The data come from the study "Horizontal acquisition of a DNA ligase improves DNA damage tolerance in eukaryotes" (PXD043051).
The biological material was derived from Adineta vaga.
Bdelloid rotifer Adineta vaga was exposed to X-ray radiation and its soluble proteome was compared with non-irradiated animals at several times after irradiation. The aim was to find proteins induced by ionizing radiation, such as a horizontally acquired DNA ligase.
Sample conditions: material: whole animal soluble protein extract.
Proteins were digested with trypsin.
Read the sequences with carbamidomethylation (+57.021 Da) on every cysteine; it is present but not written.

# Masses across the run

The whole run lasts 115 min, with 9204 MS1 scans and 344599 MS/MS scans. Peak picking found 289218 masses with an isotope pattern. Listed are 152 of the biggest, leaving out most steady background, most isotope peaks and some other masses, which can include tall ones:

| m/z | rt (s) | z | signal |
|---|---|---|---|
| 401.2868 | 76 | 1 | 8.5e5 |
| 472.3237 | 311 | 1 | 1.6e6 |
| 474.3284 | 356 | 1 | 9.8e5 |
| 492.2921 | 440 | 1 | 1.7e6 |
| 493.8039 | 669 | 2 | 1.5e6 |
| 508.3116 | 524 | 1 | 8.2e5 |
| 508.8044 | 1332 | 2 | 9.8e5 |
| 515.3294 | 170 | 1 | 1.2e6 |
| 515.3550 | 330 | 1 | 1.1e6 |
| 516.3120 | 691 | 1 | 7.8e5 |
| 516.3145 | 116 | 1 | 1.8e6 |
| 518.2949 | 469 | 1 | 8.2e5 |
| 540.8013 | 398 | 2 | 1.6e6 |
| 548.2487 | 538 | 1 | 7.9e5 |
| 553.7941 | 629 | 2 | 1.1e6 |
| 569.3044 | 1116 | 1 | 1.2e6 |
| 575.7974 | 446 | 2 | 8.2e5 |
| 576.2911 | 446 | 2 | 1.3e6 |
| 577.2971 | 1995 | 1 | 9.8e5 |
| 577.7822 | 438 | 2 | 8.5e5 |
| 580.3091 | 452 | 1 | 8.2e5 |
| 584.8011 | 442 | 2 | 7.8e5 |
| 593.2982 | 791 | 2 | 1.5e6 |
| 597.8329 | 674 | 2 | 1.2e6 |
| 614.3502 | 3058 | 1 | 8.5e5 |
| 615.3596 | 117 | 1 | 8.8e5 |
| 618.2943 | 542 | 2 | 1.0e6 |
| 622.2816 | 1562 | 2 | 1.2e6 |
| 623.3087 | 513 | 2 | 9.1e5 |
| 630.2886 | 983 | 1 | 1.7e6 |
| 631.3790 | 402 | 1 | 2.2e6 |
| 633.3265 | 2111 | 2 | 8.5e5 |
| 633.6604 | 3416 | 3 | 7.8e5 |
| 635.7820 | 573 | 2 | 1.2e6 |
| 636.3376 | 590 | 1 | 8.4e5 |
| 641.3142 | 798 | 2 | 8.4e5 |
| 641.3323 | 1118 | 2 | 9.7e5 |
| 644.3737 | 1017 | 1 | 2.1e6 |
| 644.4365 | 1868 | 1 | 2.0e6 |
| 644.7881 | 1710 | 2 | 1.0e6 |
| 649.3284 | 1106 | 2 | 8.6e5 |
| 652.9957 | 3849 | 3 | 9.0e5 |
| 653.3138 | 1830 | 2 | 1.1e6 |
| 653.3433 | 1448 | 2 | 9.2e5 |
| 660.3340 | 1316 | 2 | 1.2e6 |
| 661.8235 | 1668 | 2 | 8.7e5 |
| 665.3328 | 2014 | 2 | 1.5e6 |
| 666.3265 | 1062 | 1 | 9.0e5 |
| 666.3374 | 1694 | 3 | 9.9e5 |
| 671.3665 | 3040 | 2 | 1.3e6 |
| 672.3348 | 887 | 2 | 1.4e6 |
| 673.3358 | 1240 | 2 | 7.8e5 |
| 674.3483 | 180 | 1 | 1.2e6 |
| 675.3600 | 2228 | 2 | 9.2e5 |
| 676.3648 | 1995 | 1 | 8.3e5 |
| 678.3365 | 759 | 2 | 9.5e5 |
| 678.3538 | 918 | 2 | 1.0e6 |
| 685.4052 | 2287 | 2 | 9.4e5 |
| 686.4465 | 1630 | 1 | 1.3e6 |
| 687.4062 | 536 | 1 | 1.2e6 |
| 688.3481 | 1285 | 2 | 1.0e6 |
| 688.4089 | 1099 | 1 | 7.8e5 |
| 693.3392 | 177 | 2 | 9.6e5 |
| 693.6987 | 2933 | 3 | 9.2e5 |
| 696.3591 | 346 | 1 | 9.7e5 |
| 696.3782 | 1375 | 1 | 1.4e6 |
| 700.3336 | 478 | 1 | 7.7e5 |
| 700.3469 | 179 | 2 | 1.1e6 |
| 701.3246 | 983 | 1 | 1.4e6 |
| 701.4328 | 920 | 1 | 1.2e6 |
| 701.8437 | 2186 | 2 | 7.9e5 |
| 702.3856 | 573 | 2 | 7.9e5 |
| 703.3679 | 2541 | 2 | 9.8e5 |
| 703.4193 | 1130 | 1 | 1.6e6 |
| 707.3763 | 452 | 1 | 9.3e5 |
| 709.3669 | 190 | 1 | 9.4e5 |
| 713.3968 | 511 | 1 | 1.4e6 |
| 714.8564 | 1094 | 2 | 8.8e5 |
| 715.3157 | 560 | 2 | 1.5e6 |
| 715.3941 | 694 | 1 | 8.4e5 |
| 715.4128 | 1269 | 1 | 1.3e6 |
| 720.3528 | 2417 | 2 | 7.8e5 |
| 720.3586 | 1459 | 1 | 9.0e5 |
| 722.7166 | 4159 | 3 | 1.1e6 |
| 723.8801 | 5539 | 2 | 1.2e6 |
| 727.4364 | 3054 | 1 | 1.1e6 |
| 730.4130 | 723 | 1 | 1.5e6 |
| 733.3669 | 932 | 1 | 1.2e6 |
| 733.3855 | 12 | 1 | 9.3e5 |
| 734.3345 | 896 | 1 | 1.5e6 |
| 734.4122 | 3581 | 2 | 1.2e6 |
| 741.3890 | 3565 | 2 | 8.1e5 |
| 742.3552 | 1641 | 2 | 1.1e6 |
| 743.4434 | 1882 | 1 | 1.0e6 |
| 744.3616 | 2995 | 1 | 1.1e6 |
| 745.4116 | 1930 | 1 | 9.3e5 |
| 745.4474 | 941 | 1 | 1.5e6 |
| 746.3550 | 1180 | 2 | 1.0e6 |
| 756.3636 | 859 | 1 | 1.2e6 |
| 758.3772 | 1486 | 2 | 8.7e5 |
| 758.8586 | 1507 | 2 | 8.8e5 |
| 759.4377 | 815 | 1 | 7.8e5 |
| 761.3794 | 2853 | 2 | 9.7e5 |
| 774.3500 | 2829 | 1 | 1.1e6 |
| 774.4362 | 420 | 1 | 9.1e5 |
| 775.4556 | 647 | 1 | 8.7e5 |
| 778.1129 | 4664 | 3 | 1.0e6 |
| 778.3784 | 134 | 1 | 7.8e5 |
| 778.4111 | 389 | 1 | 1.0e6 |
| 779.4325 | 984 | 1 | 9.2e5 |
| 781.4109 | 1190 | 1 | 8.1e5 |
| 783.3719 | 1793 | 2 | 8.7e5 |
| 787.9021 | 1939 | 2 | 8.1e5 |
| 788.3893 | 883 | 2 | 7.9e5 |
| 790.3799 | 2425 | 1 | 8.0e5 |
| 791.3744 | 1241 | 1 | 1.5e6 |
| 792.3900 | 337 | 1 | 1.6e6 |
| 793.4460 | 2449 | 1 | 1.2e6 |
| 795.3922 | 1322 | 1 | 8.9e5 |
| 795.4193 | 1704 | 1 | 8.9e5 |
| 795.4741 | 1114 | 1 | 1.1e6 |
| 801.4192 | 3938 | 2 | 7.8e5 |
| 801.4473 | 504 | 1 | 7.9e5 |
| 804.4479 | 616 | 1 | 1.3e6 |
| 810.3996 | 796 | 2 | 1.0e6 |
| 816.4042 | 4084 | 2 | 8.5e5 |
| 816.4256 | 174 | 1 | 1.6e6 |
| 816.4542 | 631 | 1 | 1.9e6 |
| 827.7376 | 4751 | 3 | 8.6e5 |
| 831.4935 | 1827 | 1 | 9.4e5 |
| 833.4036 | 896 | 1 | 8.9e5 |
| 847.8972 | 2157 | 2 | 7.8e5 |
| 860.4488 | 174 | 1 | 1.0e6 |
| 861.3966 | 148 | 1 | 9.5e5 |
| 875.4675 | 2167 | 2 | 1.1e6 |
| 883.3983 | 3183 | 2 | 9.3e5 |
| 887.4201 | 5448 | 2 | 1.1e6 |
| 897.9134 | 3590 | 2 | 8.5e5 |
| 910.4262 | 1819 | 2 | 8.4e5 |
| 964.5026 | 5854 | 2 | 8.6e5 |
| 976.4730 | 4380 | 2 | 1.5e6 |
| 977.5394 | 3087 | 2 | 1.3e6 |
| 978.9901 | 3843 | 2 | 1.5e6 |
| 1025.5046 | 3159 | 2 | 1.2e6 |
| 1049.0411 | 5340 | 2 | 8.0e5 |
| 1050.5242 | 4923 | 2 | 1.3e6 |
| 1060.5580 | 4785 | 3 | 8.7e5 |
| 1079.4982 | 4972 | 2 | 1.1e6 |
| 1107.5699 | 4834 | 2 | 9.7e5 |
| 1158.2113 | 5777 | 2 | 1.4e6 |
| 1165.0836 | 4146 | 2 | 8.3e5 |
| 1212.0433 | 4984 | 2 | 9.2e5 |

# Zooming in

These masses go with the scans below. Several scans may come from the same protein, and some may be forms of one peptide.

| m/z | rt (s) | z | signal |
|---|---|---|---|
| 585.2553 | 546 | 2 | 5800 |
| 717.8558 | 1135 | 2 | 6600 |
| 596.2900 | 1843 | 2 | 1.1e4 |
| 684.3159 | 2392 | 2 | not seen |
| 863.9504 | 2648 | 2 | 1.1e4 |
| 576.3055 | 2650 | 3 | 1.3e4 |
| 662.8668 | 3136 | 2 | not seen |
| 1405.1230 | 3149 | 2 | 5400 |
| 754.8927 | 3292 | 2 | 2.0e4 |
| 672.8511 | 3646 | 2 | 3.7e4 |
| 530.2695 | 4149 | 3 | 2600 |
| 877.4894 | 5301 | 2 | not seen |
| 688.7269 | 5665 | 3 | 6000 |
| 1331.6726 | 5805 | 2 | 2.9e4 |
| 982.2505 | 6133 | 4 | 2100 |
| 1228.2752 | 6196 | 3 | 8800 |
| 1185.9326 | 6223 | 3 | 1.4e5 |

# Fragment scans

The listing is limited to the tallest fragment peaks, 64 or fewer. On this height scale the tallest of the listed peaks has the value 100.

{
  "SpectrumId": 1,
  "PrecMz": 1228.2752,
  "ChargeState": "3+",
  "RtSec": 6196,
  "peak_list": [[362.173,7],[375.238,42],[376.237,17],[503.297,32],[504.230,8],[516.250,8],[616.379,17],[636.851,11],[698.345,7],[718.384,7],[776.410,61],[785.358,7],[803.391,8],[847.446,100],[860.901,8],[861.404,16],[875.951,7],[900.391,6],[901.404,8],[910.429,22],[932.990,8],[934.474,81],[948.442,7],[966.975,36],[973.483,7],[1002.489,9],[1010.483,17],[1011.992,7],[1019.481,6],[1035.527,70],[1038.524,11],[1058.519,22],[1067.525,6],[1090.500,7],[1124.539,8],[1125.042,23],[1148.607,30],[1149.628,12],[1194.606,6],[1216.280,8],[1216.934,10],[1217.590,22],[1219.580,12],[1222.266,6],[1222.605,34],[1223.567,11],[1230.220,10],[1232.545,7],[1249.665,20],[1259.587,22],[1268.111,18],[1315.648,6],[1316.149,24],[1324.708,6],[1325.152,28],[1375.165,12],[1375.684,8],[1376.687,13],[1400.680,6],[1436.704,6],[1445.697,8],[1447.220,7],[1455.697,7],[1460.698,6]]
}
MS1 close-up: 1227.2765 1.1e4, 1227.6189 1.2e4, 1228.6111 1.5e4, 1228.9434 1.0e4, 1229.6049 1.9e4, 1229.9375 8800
Peptide matches:
* DAHYGLQDLSSTGLFDVISLDWTITSACIKSLR, 90%
Fragment ions: int. FDV (362.173), y3 (375.238), int. LDWT (516.250), y12²⁺ (718.384), b7 (785.358), b15²⁺ (803.391), b16²⁺ (860.901), b16²⁺+i (861.404), y15²⁺ (875.951), b8 (900.391), b17²⁺ (910.429), b18²⁺ (966.975), b19²⁺ (1010.483), b20-NH3²⁺ (1058.519), b21²⁺ (1124.539), b22²⁺ (1217.590), prec-H2O³⁺ (1222.266), prec-NH3³⁺ (1222.605), b23-NH3²⁺ (1259.587), b23²⁺ (1268.111), b24-H2O²⁺ (1315.648), b24-NH3²⁺ (1316.149), b25²⁺ (1375.165), b27-NH3²⁺ (1445.697)

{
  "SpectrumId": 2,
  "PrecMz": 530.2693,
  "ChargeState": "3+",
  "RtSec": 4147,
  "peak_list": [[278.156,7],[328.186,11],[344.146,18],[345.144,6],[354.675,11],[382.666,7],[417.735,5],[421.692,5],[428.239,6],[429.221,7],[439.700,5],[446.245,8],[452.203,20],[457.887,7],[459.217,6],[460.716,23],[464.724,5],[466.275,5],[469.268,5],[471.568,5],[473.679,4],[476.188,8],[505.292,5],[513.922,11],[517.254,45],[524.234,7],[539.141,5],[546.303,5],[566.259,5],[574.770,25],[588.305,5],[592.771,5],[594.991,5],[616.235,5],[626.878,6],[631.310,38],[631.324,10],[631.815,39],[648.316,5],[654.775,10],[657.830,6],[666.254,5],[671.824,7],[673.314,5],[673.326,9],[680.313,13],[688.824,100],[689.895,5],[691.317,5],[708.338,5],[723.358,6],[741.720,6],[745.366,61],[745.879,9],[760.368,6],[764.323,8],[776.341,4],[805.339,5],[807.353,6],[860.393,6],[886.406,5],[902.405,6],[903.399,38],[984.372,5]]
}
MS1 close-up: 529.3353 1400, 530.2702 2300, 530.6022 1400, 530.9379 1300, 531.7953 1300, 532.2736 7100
Peptide matches:
* VLDIDLPDFDRDR, 99%
Fragment ions: b3 (328.186), int. DID (344.146), y5²⁺ (354.675), y3-H2O (428.239), y3-NH3 (429.221), y3 (446.245), y7-NH3²⁺ (452.203), y7²⁺ (460.716), y8²⁺ (517.254), y9-NH3²⁺ (566.259), y9²⁺ (574.770), y10²⁺ (631.310), y10²⁺+i (631.815), y11-NH3²⁺ (680.313), y11²⁺ (688.824), y5-NH3 (691.317), y5 (708.338), y12²⁺ (745.366), y7-H2O (902.405), y7-NH3 (903.399)

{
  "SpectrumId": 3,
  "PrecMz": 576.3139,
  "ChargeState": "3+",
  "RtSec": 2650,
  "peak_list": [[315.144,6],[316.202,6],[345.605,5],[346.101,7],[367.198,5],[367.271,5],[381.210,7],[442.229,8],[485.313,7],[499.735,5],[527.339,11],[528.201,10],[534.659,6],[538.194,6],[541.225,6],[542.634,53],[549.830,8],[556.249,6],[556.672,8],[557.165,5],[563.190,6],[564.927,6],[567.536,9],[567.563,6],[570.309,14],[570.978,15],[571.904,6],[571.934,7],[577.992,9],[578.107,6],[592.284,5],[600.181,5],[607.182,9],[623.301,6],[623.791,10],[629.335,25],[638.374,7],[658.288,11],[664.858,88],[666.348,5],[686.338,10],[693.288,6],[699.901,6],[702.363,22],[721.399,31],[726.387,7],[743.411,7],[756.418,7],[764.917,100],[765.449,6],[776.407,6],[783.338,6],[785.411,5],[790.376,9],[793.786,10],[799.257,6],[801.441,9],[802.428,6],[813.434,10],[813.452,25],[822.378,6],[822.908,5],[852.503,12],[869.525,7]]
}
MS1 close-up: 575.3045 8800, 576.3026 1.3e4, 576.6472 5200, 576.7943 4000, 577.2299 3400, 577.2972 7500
Peptide matches:
* TPSLACEVTLQPVRR, 99%
Fragment ions: b4-H2O (381.210), y4 (527.339), y14³⁺ (542.634), prec-H2O³⁺ (570.309), y10²⁺ (629.335), y5-NH3 (638.374), int. PSLACE (658.288), y11²⁺ (664.858), y12²⁺ (721.399), y13²⁺ (764.917), y14²⁺ (813.452), y7-NH3 (852.503), y7 (869.525)

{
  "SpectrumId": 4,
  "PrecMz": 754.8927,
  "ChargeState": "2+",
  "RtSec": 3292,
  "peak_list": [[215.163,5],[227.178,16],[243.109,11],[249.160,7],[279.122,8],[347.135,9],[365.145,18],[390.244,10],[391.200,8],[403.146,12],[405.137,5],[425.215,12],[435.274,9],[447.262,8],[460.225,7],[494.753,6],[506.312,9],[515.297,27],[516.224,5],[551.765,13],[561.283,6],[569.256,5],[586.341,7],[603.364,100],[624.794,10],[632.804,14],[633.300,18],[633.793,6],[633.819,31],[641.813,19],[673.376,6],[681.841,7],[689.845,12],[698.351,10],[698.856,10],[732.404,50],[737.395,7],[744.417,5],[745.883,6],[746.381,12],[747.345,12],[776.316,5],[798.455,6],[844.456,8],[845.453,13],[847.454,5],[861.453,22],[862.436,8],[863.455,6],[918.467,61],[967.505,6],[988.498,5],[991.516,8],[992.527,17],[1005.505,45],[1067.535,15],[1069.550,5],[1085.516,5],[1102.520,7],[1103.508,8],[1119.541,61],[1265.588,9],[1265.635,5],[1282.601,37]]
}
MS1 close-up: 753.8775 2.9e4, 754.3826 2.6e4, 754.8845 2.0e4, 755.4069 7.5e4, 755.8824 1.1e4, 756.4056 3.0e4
Peptide matches:
* ILYNSGEEPAFIR, 99%
Fragment ions: b2 (227.178), int. YNS-H2O (347.135), int. YNS (365.145), b3 (390.244), int. LYN (391.200), int. SGEE (403.146), y3 (435.274), y4 (506.312), y10-NH3²⁺ (551.765), y5-NH3 (586.341), y5 (603.364), y11-H2O²⁺ (632.804), y11-NH3²⁺ (633.300), y11²⁺ (641.813), y12-NH3²⁺ (689.845), y12²⁺ (698.351), y12²⁺+i (698.856), y6 (732.404), prec-H2O²⁺ (745.883), prec-NH3²⁺ (746.381), y7 (861.453), y8 (918.467), y9 (1005.505), y10-NH3 (1102.520), y10 (1119.541), y11-NH3 (1265.588), y11 (1282.601)

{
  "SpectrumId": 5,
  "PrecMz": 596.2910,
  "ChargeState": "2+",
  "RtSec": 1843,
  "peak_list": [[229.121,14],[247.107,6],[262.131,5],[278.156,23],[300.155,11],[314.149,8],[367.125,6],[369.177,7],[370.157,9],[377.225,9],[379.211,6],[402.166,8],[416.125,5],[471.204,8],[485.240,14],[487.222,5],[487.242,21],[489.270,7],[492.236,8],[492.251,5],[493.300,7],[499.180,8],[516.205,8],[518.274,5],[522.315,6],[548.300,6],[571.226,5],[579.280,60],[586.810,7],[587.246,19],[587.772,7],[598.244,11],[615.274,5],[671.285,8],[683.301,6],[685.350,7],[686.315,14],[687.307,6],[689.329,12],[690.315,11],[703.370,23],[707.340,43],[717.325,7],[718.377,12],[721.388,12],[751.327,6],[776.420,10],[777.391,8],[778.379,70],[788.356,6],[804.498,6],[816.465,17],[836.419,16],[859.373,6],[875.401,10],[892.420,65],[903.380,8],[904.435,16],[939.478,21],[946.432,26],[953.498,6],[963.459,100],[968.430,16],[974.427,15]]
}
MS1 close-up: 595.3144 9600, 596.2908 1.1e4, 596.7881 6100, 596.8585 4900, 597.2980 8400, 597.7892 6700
Peptide matches:
* DIANAQSDVMK, 99%
Fragment ions: b2 (229.121), y2 (278.156), b3 (300.155), int. NAQ (314.149), y3 (377.225), int. AQSD (402.166), b5 (485.240), y4 (492.251), y5 (579.280), prec-NH3²⁺ (587.772), b7-NH3 (683.301), y6-H2O (689.329), y6-NH3 (690.315), y6 (707.340), y7 (778.379), y8-NH3 (875.401), y8 (892.420), y9-NH3 (946.432), y9 (963.459)

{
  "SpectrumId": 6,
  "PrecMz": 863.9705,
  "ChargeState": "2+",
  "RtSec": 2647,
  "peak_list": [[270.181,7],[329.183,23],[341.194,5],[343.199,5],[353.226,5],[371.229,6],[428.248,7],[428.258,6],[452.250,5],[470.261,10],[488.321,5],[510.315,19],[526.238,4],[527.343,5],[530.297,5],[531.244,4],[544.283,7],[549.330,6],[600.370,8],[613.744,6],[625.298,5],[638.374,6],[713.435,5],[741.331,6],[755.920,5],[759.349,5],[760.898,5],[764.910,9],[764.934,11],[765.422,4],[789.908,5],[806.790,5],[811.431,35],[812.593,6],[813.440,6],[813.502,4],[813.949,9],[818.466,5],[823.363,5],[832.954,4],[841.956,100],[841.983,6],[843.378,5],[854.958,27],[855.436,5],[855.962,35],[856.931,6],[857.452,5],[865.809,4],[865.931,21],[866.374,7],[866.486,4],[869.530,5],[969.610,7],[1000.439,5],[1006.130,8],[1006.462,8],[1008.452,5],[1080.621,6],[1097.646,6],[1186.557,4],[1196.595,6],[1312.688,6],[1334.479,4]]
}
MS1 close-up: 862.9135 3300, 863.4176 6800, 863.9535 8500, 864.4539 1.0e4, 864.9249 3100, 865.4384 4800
Same neutral mass as scan 3, at another charge and at about the same time. The peaks in common include scan 3's y4, y7, y13²⁺ and y14²⁺.
Peptide matches:
* TPSLACEVTLQPVRR, 99%
Fragment ions: int. TLQ (343.199), b5-H2O (452.250), b5 (470.261), y4-NH3 (510.315), y4 (527.343), y9²⁺ (549.330), y5-NH3 (638.374), b7-H2O (741.331), y13-H2O²⁺ (755.920), b7 (759.349), y13²⁺ (764.910), y14²⁺ (813.440), y14²⁺+i (813.949), prec-H2O²⁺ (854.958), y7 (869.530), y9-NH3 (1080.621), y9 (1097.646)

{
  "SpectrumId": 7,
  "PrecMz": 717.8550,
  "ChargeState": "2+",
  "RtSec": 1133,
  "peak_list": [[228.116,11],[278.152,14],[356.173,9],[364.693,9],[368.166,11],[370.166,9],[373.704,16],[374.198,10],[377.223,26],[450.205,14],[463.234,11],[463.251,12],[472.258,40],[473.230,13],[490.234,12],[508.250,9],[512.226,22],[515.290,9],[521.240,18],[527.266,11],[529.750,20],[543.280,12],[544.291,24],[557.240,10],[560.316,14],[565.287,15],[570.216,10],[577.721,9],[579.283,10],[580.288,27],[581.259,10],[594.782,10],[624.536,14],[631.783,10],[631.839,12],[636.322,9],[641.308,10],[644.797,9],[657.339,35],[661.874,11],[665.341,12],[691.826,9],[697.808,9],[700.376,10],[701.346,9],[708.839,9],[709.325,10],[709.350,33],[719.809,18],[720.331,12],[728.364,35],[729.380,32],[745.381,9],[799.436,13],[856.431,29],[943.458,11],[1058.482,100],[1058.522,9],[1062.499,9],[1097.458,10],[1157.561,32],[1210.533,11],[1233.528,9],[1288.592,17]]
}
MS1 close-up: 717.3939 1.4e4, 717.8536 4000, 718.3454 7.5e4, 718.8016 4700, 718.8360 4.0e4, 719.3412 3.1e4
Against scan 5, the neutral mass is about 243.13 Da heavier. Shared peaks include that scan's y2, y3 and y5. Shifted by that mass: that scan's b2 to 472.258 (b4 here), b3 to 543.280 (b5 here), b5 to 728.364 (b7 here).
Peptide matches:
* SRDIANAQSDVMK, 99%
Fragment ions: y2 (278.152), b7-NH3²⁺ (356.173), b7²⁺ (364.693), y3 (377.223), b9-H2O²⁺ (463.234), b4 (472.258), y9-H2O²⁺ (473.230), b10-NH3²⁺ (521.240), b10²⁺ (529.750), b5 (543.280), y5 (579.283), b12²⁺ (644.797), b6 (657.339), y12-H2O²⁺ (665.341), a7 (700.376), prec-H2O²⁺ (708.839), prec-NH3²⁺ (709.350), b7 (728.364), b8 (856.431), b9 (943.458), b10 (1058.482), y10-H2O (1058.522), b11 (1157.561), b12 (1288.592)

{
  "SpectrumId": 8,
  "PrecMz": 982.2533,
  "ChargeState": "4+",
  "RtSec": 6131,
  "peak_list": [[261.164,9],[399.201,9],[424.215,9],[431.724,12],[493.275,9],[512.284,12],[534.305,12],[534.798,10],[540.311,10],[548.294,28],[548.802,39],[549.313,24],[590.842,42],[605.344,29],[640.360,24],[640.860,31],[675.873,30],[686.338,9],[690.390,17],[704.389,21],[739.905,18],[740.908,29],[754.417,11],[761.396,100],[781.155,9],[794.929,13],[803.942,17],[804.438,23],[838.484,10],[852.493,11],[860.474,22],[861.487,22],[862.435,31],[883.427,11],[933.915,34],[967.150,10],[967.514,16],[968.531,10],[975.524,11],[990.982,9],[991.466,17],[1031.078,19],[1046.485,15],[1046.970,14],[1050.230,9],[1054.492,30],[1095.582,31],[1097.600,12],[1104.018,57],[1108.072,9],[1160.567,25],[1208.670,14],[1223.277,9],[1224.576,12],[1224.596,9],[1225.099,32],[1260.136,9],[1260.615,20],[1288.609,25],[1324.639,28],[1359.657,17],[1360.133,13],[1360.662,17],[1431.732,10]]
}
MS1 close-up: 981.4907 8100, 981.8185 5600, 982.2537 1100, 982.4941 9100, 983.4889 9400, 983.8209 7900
Peptide matches:
* FIIDHLVEQIAAGAQLVQLFESHCACLTPDLFNR, 99%
Fragment ions: b2 (261.164), y7²⁺ (431.724), b9²⁺ (548.294), y4 (549.313), b11²⁺ (640.360), b11²⁺+i (640.860), b12²⁺ (675.873), b13²⁺ (704.389), b14²⁺ (739.905), y6 (761.396), b15-H2O²⁺ (794.929), b15²⁺ (803.942), b15²⁺+i (804.438), b7 (838.484), b16²⁺ (860.474), y7 (862.435), y15²⁺ (933.915), b8 (967.514), y8 (975.524), y17²⁺ (1054.492), b9 (1095.582), y18²⁺ (1104.018), y19²⁺ (1160.567), b10 (1208.670), y20²⁺ (1224.596), y21²⁺ (1260.136), y22²⁺ (1288.609), y24²⁺ (1359.657)

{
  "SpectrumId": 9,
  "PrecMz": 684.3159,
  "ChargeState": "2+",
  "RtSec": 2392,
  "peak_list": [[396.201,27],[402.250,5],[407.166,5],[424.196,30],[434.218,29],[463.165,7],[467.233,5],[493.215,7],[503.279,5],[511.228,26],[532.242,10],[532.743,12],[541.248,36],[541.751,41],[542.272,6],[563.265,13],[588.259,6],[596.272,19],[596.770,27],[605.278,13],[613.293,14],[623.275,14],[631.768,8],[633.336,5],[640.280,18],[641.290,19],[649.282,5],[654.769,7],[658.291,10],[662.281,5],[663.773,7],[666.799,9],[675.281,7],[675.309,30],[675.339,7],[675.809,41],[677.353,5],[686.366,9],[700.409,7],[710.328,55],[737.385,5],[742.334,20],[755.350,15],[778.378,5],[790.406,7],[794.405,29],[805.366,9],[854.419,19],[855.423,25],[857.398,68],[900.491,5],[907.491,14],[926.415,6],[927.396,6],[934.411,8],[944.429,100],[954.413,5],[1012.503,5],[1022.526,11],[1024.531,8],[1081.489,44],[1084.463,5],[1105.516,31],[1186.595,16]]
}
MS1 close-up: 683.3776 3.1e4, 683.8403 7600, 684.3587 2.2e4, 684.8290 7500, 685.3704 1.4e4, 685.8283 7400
Peptide matches:
* SAQHSFFEVCR, 99%
Fragment ions: a4 (396.201), b4-NH3 (407.166), b4 (424.196), y3 (434.218), b5-H2O (493.215), b5 (511.228), y8-H2O²⁺ (532.242), y8-NH3²⁺ (532.743), y8²⁺ (541.248), y8²⁺+i (541.751), y4 (563.265), b10-H2O²⁺ (588.259), y9-H2O²⁺ (596.272), y9-NH3²⁺ (596.770), y9²⁺ (605.278), b6-H2O (640.280), b6 (658.291), prec-H2O²⁺ (675.309), prec-NH3²⁺ (675.809), y5 (710.328), b7 (805.366), y6 (857.398), y7-H2O (926.415), y7-NH3 (927.396), b8 (934.411), y7 (944.429), y8 (1081.489)

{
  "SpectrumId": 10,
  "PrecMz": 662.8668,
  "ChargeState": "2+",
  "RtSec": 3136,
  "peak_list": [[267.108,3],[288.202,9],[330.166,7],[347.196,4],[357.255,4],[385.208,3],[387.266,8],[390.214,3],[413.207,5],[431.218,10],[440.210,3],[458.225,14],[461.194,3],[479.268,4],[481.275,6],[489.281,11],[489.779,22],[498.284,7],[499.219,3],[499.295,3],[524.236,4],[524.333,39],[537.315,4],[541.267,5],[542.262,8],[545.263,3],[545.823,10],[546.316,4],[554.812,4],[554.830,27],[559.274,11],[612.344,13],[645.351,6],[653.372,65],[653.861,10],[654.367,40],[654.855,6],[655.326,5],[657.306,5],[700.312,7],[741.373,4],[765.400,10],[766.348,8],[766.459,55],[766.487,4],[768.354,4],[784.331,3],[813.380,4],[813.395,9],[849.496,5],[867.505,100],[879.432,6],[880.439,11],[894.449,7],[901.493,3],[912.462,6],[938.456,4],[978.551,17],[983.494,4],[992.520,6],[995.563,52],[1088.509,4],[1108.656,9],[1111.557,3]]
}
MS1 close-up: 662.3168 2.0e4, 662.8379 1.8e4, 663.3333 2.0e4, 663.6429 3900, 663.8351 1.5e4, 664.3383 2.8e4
Peptide matches:
* TDIQTLEHVLR, 99%
Fragment ions: int. EH (267.108), y2 (288.202), b3 (330.166), y3 (387.266), b4-H2O (440.210), b4 (458.225), y8-H2O²⁺ (489.281), y8-NH3²⁺ (489.779), y8²⁺ (498.284), y4 (524.333), b5-H2O (541.267), y9-H2O²⁺ (545.823), y9-NH3²⁺ (546.316), y9²⁺ (554.830), b5 (559.274), y10²⁺ (612.344), y5 (653.372), prec-H2O²⁺ (653.861), b6-NH3 (655.326), y6 (766.459), y7-H2O (849.496), y7 (867.505), b8 (938.456), y8-NH3 (978.551), y8 (995.563), y9 (1108.656)

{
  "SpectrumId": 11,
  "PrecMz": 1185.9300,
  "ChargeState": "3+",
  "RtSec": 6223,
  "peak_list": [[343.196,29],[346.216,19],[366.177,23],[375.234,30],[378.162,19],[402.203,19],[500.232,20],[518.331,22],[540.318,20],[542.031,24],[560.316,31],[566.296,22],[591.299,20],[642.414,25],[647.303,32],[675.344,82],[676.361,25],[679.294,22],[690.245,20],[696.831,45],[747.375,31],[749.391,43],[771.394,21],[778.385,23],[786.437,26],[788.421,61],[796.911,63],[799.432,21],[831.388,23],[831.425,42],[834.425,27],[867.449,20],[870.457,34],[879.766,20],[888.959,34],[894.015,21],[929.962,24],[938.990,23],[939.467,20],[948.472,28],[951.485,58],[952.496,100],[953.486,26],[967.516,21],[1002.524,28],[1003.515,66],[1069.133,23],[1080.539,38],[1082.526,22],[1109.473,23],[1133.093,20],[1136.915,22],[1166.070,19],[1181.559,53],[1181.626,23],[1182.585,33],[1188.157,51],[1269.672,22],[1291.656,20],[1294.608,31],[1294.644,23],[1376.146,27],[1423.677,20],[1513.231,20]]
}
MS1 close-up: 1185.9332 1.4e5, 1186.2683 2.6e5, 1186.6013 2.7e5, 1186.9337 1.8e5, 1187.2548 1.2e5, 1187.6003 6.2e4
Peptide matches: no reliable match

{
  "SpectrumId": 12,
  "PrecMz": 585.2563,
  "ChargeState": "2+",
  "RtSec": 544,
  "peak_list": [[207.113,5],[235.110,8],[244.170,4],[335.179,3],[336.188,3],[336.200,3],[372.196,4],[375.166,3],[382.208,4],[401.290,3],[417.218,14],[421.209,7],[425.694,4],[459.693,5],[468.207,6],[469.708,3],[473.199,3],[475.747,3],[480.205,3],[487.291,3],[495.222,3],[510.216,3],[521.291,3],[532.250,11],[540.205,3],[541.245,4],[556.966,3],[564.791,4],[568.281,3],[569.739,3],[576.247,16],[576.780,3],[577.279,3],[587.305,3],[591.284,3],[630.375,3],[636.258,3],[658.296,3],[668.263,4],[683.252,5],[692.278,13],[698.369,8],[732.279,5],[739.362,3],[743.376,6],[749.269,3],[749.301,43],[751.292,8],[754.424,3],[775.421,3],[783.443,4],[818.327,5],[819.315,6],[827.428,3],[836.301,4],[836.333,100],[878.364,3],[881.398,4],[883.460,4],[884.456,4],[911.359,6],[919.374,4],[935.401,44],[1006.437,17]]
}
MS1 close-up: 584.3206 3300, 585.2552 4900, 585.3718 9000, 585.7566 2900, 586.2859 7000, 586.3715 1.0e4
Peptide matches:
* YAVSGCDQNR, 99%
Fragment ions: a2 (207.113), b2 (235.110), y3 (417.218), b4 (421.209), y8-NH3²⁺ (459.693), y8²⁺ (468.207), y4 (532.250), prec-H2O²⁺ (576.247), y5 (692.278), y6-NH3 (732.279), y6 (749.301), y7-H2O (818.327), y7 (836.333), y8 (935.401), y9 (1006.437)

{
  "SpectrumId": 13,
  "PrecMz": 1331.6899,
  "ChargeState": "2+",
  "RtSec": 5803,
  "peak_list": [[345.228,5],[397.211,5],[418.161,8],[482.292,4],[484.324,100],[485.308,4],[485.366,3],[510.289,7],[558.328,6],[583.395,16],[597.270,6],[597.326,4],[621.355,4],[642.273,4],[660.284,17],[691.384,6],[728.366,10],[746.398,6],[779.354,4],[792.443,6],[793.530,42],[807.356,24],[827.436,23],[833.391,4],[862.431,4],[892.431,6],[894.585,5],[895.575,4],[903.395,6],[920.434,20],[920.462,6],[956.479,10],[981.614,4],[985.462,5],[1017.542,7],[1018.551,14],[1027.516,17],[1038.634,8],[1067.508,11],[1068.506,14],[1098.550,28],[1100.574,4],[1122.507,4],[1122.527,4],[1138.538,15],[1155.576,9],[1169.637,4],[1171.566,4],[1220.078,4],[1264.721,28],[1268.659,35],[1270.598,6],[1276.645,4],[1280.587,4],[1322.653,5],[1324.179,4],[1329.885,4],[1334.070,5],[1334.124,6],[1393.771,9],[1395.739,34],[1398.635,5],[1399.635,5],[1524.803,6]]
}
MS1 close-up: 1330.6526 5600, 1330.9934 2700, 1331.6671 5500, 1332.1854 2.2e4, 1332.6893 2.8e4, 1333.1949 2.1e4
Peptide matches: no reliable match

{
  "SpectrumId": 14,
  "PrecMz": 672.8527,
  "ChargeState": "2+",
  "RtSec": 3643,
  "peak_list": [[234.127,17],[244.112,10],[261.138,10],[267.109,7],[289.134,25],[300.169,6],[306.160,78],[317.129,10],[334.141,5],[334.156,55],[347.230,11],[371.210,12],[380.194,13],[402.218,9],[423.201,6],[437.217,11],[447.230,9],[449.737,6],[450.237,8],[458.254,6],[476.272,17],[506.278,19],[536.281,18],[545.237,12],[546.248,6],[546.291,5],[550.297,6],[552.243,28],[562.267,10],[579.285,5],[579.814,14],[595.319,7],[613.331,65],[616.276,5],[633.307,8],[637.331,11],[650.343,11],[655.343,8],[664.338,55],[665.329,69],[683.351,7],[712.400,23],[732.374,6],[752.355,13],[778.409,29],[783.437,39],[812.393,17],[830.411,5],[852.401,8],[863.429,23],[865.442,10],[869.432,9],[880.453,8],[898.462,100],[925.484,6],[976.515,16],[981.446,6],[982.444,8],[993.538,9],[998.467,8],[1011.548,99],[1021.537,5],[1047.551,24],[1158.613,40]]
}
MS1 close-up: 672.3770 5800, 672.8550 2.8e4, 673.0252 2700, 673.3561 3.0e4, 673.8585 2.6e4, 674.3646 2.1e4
Peptide matches:
* WFIDAVHEISK, 99%
Fragment ions: int. HE (267.109), a2 (306.160), b2 (334.156), y3 (347.230), int. HEI (380.194), int. DAVH (423.201), int. AVHE (437.217), y8²⁺ (449.737), y4 (476.272), y9²⁺ (506.278), b4 (562.267), y10²⁺ (579.814), y5-H2O (595.319), y5 (613.331), b5 (633.307), prec-NH3²⁺ (664.338), y6 (712.400), b6 (732.374), y7 (783.437), b7 (869.432), y8-H2O (880.453), y8 (898.462), y9-H2O (993.538), b8 (998.467), y9 (1011.548), y10 (1158.613)

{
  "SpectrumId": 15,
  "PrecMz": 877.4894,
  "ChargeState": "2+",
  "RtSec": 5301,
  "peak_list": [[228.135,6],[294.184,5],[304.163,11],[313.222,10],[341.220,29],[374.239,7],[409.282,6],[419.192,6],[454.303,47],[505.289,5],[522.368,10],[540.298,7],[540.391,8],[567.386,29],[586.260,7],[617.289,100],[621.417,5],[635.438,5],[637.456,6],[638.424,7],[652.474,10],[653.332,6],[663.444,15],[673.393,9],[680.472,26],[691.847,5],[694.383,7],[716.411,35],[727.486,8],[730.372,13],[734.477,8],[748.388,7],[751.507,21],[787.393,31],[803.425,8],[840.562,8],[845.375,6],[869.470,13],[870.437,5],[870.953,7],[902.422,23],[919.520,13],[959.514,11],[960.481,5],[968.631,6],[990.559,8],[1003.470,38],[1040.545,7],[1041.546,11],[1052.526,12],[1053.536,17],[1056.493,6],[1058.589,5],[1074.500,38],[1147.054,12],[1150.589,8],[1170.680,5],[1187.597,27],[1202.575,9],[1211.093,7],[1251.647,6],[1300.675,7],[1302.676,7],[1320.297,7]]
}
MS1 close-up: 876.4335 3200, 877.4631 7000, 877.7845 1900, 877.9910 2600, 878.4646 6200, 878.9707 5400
Peptide matches:
* NLLILLATDGIPTDER, 99%
Fragment ions: b2 (228.135), y2 (304.163), a3 (313.222), b3 (341.220), y3 (419.192), b4 (454.303), b5 (567.386), y5 (617.289), a6 (652.474), b6-NH3 (663.444), b6 (680.472), y6 (730.372), b7-NH3 (734.477), b7 (751.507), y7 (787.393), y8 (902.422), y9 (1003.470), y10-H2O (1056.493), y10 (1074.500), y11 (1187.597), y12 (1300.675)

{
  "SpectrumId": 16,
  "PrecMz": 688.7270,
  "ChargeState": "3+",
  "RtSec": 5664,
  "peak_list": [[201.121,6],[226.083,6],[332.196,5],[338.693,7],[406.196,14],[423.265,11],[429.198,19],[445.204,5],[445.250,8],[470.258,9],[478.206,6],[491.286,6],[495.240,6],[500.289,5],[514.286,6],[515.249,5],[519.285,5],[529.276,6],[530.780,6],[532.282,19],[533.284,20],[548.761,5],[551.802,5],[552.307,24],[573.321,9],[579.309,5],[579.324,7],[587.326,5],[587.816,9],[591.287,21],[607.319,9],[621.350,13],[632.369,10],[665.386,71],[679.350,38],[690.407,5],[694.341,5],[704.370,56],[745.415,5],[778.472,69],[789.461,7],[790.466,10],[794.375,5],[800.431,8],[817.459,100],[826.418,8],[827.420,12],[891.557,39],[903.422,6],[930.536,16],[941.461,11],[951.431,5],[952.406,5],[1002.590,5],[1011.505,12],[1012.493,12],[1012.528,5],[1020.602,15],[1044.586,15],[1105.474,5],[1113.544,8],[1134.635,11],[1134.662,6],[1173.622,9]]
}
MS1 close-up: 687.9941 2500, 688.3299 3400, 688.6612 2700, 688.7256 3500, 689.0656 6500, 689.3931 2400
Peptide matches:
* IPHENLLINELILEYLK, 99%
Fragment ions: int. LEY (406.196), y3 (423.265), int. ENLL (470.258), int. PHEN (478.206), b9-NH3²⁺ (514.286), int. ILEY (519.285), y4 (552.307), b10²⁺ (587.326), b5 (591.287), y5 (665.386), b6 (704.370), y6 (778.472), a7 (789.461), b7-NH3 (800.431), b7 (817.459), y7 (891.557), b8 (930.536), y8-H2O (1002.590), y8 (1020.602), b9 (1044.586), y9 (1134.635), b10 (1173.622)

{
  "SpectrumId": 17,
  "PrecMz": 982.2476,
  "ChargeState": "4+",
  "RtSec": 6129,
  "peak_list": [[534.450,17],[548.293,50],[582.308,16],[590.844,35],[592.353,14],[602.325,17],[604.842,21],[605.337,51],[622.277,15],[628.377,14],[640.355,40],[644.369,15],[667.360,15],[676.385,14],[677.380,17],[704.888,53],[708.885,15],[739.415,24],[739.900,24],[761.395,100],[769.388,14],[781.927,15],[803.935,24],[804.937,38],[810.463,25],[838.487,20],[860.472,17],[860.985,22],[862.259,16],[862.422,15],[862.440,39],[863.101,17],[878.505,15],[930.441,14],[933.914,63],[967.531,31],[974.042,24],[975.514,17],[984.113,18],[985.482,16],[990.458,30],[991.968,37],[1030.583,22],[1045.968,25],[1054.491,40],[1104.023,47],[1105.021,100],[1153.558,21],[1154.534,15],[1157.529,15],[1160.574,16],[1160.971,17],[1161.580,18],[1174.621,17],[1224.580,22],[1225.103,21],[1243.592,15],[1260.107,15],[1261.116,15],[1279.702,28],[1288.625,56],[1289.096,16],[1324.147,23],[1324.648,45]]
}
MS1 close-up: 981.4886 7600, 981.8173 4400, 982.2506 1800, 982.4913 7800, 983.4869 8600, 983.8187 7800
Same precursor as scan 8 and at about the same time. Recurring here: scan 8's y7, y8, y15²⁺, y17²⁺, y18²⁺, y19²⁺, y20²⁺ and y22²⁺.
Peptide matches:
* FIIDHLVEQIAAGAQLVQLFESHCACLTPDLFNR, 99%
Fragment ions: b9²⁺ (548.293), b10²⁺ (604.842), b11²⁺ (640.355), b12-NH3²⁺ (667.360), b6 (739.415), b14²⁺ (739.900), y6 (761.395), b15²⁺ (803.935), b7 (838.487), b16²⁺ (860.472), y7 (862.440), y15²⁺ (933.914), b8 (967.531), b18²⁺ (974.042), y8 (975.514), y16²⁺ (990.458), b19²⁺ (1030.583), y17-NH3²⁺ (1045.968), y17²⁺ (1054.491), y18²⁺ (1104.023), y19²⁺ (1160.574), y20²⁺ (1224.580), y21²⁺ (1260.107), b11 (1279.702), y22²⁺ (1288.625), y23²⁺ (1324.147), y23²⁺+i (1324.648)

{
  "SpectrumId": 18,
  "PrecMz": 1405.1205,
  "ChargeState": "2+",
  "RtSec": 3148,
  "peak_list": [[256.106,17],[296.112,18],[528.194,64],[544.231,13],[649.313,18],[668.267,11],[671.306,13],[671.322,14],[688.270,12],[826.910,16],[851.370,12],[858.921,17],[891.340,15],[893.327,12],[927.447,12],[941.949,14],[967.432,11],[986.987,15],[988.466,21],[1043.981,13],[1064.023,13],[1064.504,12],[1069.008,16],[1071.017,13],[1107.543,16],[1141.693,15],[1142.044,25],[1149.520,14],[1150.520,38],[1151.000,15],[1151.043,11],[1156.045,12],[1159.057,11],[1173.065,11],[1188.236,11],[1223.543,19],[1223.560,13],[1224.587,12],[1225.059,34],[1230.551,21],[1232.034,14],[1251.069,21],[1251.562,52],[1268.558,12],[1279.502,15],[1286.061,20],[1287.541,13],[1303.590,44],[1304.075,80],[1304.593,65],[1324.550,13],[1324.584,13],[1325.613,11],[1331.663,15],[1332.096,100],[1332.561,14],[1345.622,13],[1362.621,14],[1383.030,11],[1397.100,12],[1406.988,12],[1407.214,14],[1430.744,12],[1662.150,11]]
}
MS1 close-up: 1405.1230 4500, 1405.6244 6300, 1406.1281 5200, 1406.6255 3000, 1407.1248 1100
Peptide matches: unassigned

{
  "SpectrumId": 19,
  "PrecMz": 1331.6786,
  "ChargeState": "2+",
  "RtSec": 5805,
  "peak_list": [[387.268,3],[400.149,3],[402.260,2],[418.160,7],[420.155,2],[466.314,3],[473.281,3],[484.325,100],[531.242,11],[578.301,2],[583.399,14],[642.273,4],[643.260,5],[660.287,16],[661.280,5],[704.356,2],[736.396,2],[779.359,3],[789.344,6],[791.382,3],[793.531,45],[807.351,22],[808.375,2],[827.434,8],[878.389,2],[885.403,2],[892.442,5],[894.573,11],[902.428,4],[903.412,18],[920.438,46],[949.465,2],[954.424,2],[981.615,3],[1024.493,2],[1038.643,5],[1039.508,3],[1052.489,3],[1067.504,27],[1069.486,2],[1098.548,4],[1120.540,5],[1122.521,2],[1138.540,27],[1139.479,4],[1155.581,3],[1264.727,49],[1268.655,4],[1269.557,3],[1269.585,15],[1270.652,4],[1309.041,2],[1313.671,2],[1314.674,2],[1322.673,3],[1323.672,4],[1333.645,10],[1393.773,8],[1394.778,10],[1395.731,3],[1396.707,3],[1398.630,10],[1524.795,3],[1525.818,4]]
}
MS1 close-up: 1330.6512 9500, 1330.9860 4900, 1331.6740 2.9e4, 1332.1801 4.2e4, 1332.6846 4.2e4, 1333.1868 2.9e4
Peptide matches: unassigned

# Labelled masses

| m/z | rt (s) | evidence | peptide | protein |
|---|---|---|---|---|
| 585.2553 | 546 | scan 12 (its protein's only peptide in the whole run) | YAVSGCDQNR | Enhancer of mRNA-decapping protein 4 WD40 repeat region domain-containing protein (A0A813ZB02) (rests on one peptide) |
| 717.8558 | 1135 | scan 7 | SRDIANAQSDVMK | C-CAP/cofactor C-like domain-containing protein (A0A813VCZ9) |
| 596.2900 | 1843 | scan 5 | DIANAQSDVMK | C-CAP/cofactor C-like domain-containing protein (A0A813VCZ9) |
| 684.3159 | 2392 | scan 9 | SAQHSFFEVCR | Uroporphyrinogen decarboxylase (A0A814Y6P5) |
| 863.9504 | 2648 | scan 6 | TPSLACEVTLQPVRR | Uroporphyrinogen decarboxylase (A0A814Y6P5) |
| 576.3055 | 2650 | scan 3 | TPSLACEVTLQPVRR | Uroporphyrinogen decarboxylase (A0A814Y6P5) |
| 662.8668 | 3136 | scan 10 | TDIQTLEHVLR | VWFA domain-containing protein (A0A813R807) |
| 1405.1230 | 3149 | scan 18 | unknown | - |
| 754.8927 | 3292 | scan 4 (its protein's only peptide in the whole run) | ILYNSGEEPAFIR | DUF4604 domain-containing protein (A0A814C8S7) (rests on one peptide) |
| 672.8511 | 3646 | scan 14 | WFIDAVHEISK | Uroporphyrinogen decarboxylase (A0A814Y6P5) |
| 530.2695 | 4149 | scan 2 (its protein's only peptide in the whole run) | VLDIDLPDFDRDR | Large ribosomal subunit protein mL45 (A0A814IYC2) (rests on one peptide) |
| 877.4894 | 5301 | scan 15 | NLLILLATDGIPTDER | VWFA domain-containing protein (A0A813R807) |
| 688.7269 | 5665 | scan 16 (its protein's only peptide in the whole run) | IPHENLLINELILEYLK | Centrosomal protein 43 (A0A816DJL4) (rests on one peptide) |
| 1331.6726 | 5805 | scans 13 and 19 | unknown | - |
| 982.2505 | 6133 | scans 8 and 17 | FIIDHLVEQIAAGAQLVQLFESHCACLTPDLFNR | Uroporphyrinogen decarboxylase (A0A814Y6P5) |
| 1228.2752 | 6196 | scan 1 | DAHYGLQDLSSTGLFDVISLDWTITSACIKSLR | Uroporphyrinogen decarboxylase (A0A814Y6P5) |
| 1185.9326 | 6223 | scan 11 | unknown | - |

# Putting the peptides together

- Scans 1, 3, 6, 8, 9, 14 and 17: 5 peptides of Uroporphyrinogen decarboxylase (EDS130_LOCUS5368, A0A814Y6P5, Adineta ricciae). These scans cover residues 45-70, 194-227, 260-292 and 351-361 of its 373 residues.
- Scans 5 and 7: 2 peptides of C-CAP/cofactor C-like domain-containing protein (BJG266_LOCUS7343, A0A813VCZ9, Adineta steineri). These scans cover residues 100-112 of its 327 residues.
- Scans 10 and 15: 2 peptides of VWFA domain-containing protein (EDS130_LOCUS16776, A0A813R807, Adineta ricciae). These scans cover residues 158-173 and 176-186 of its 272 residues.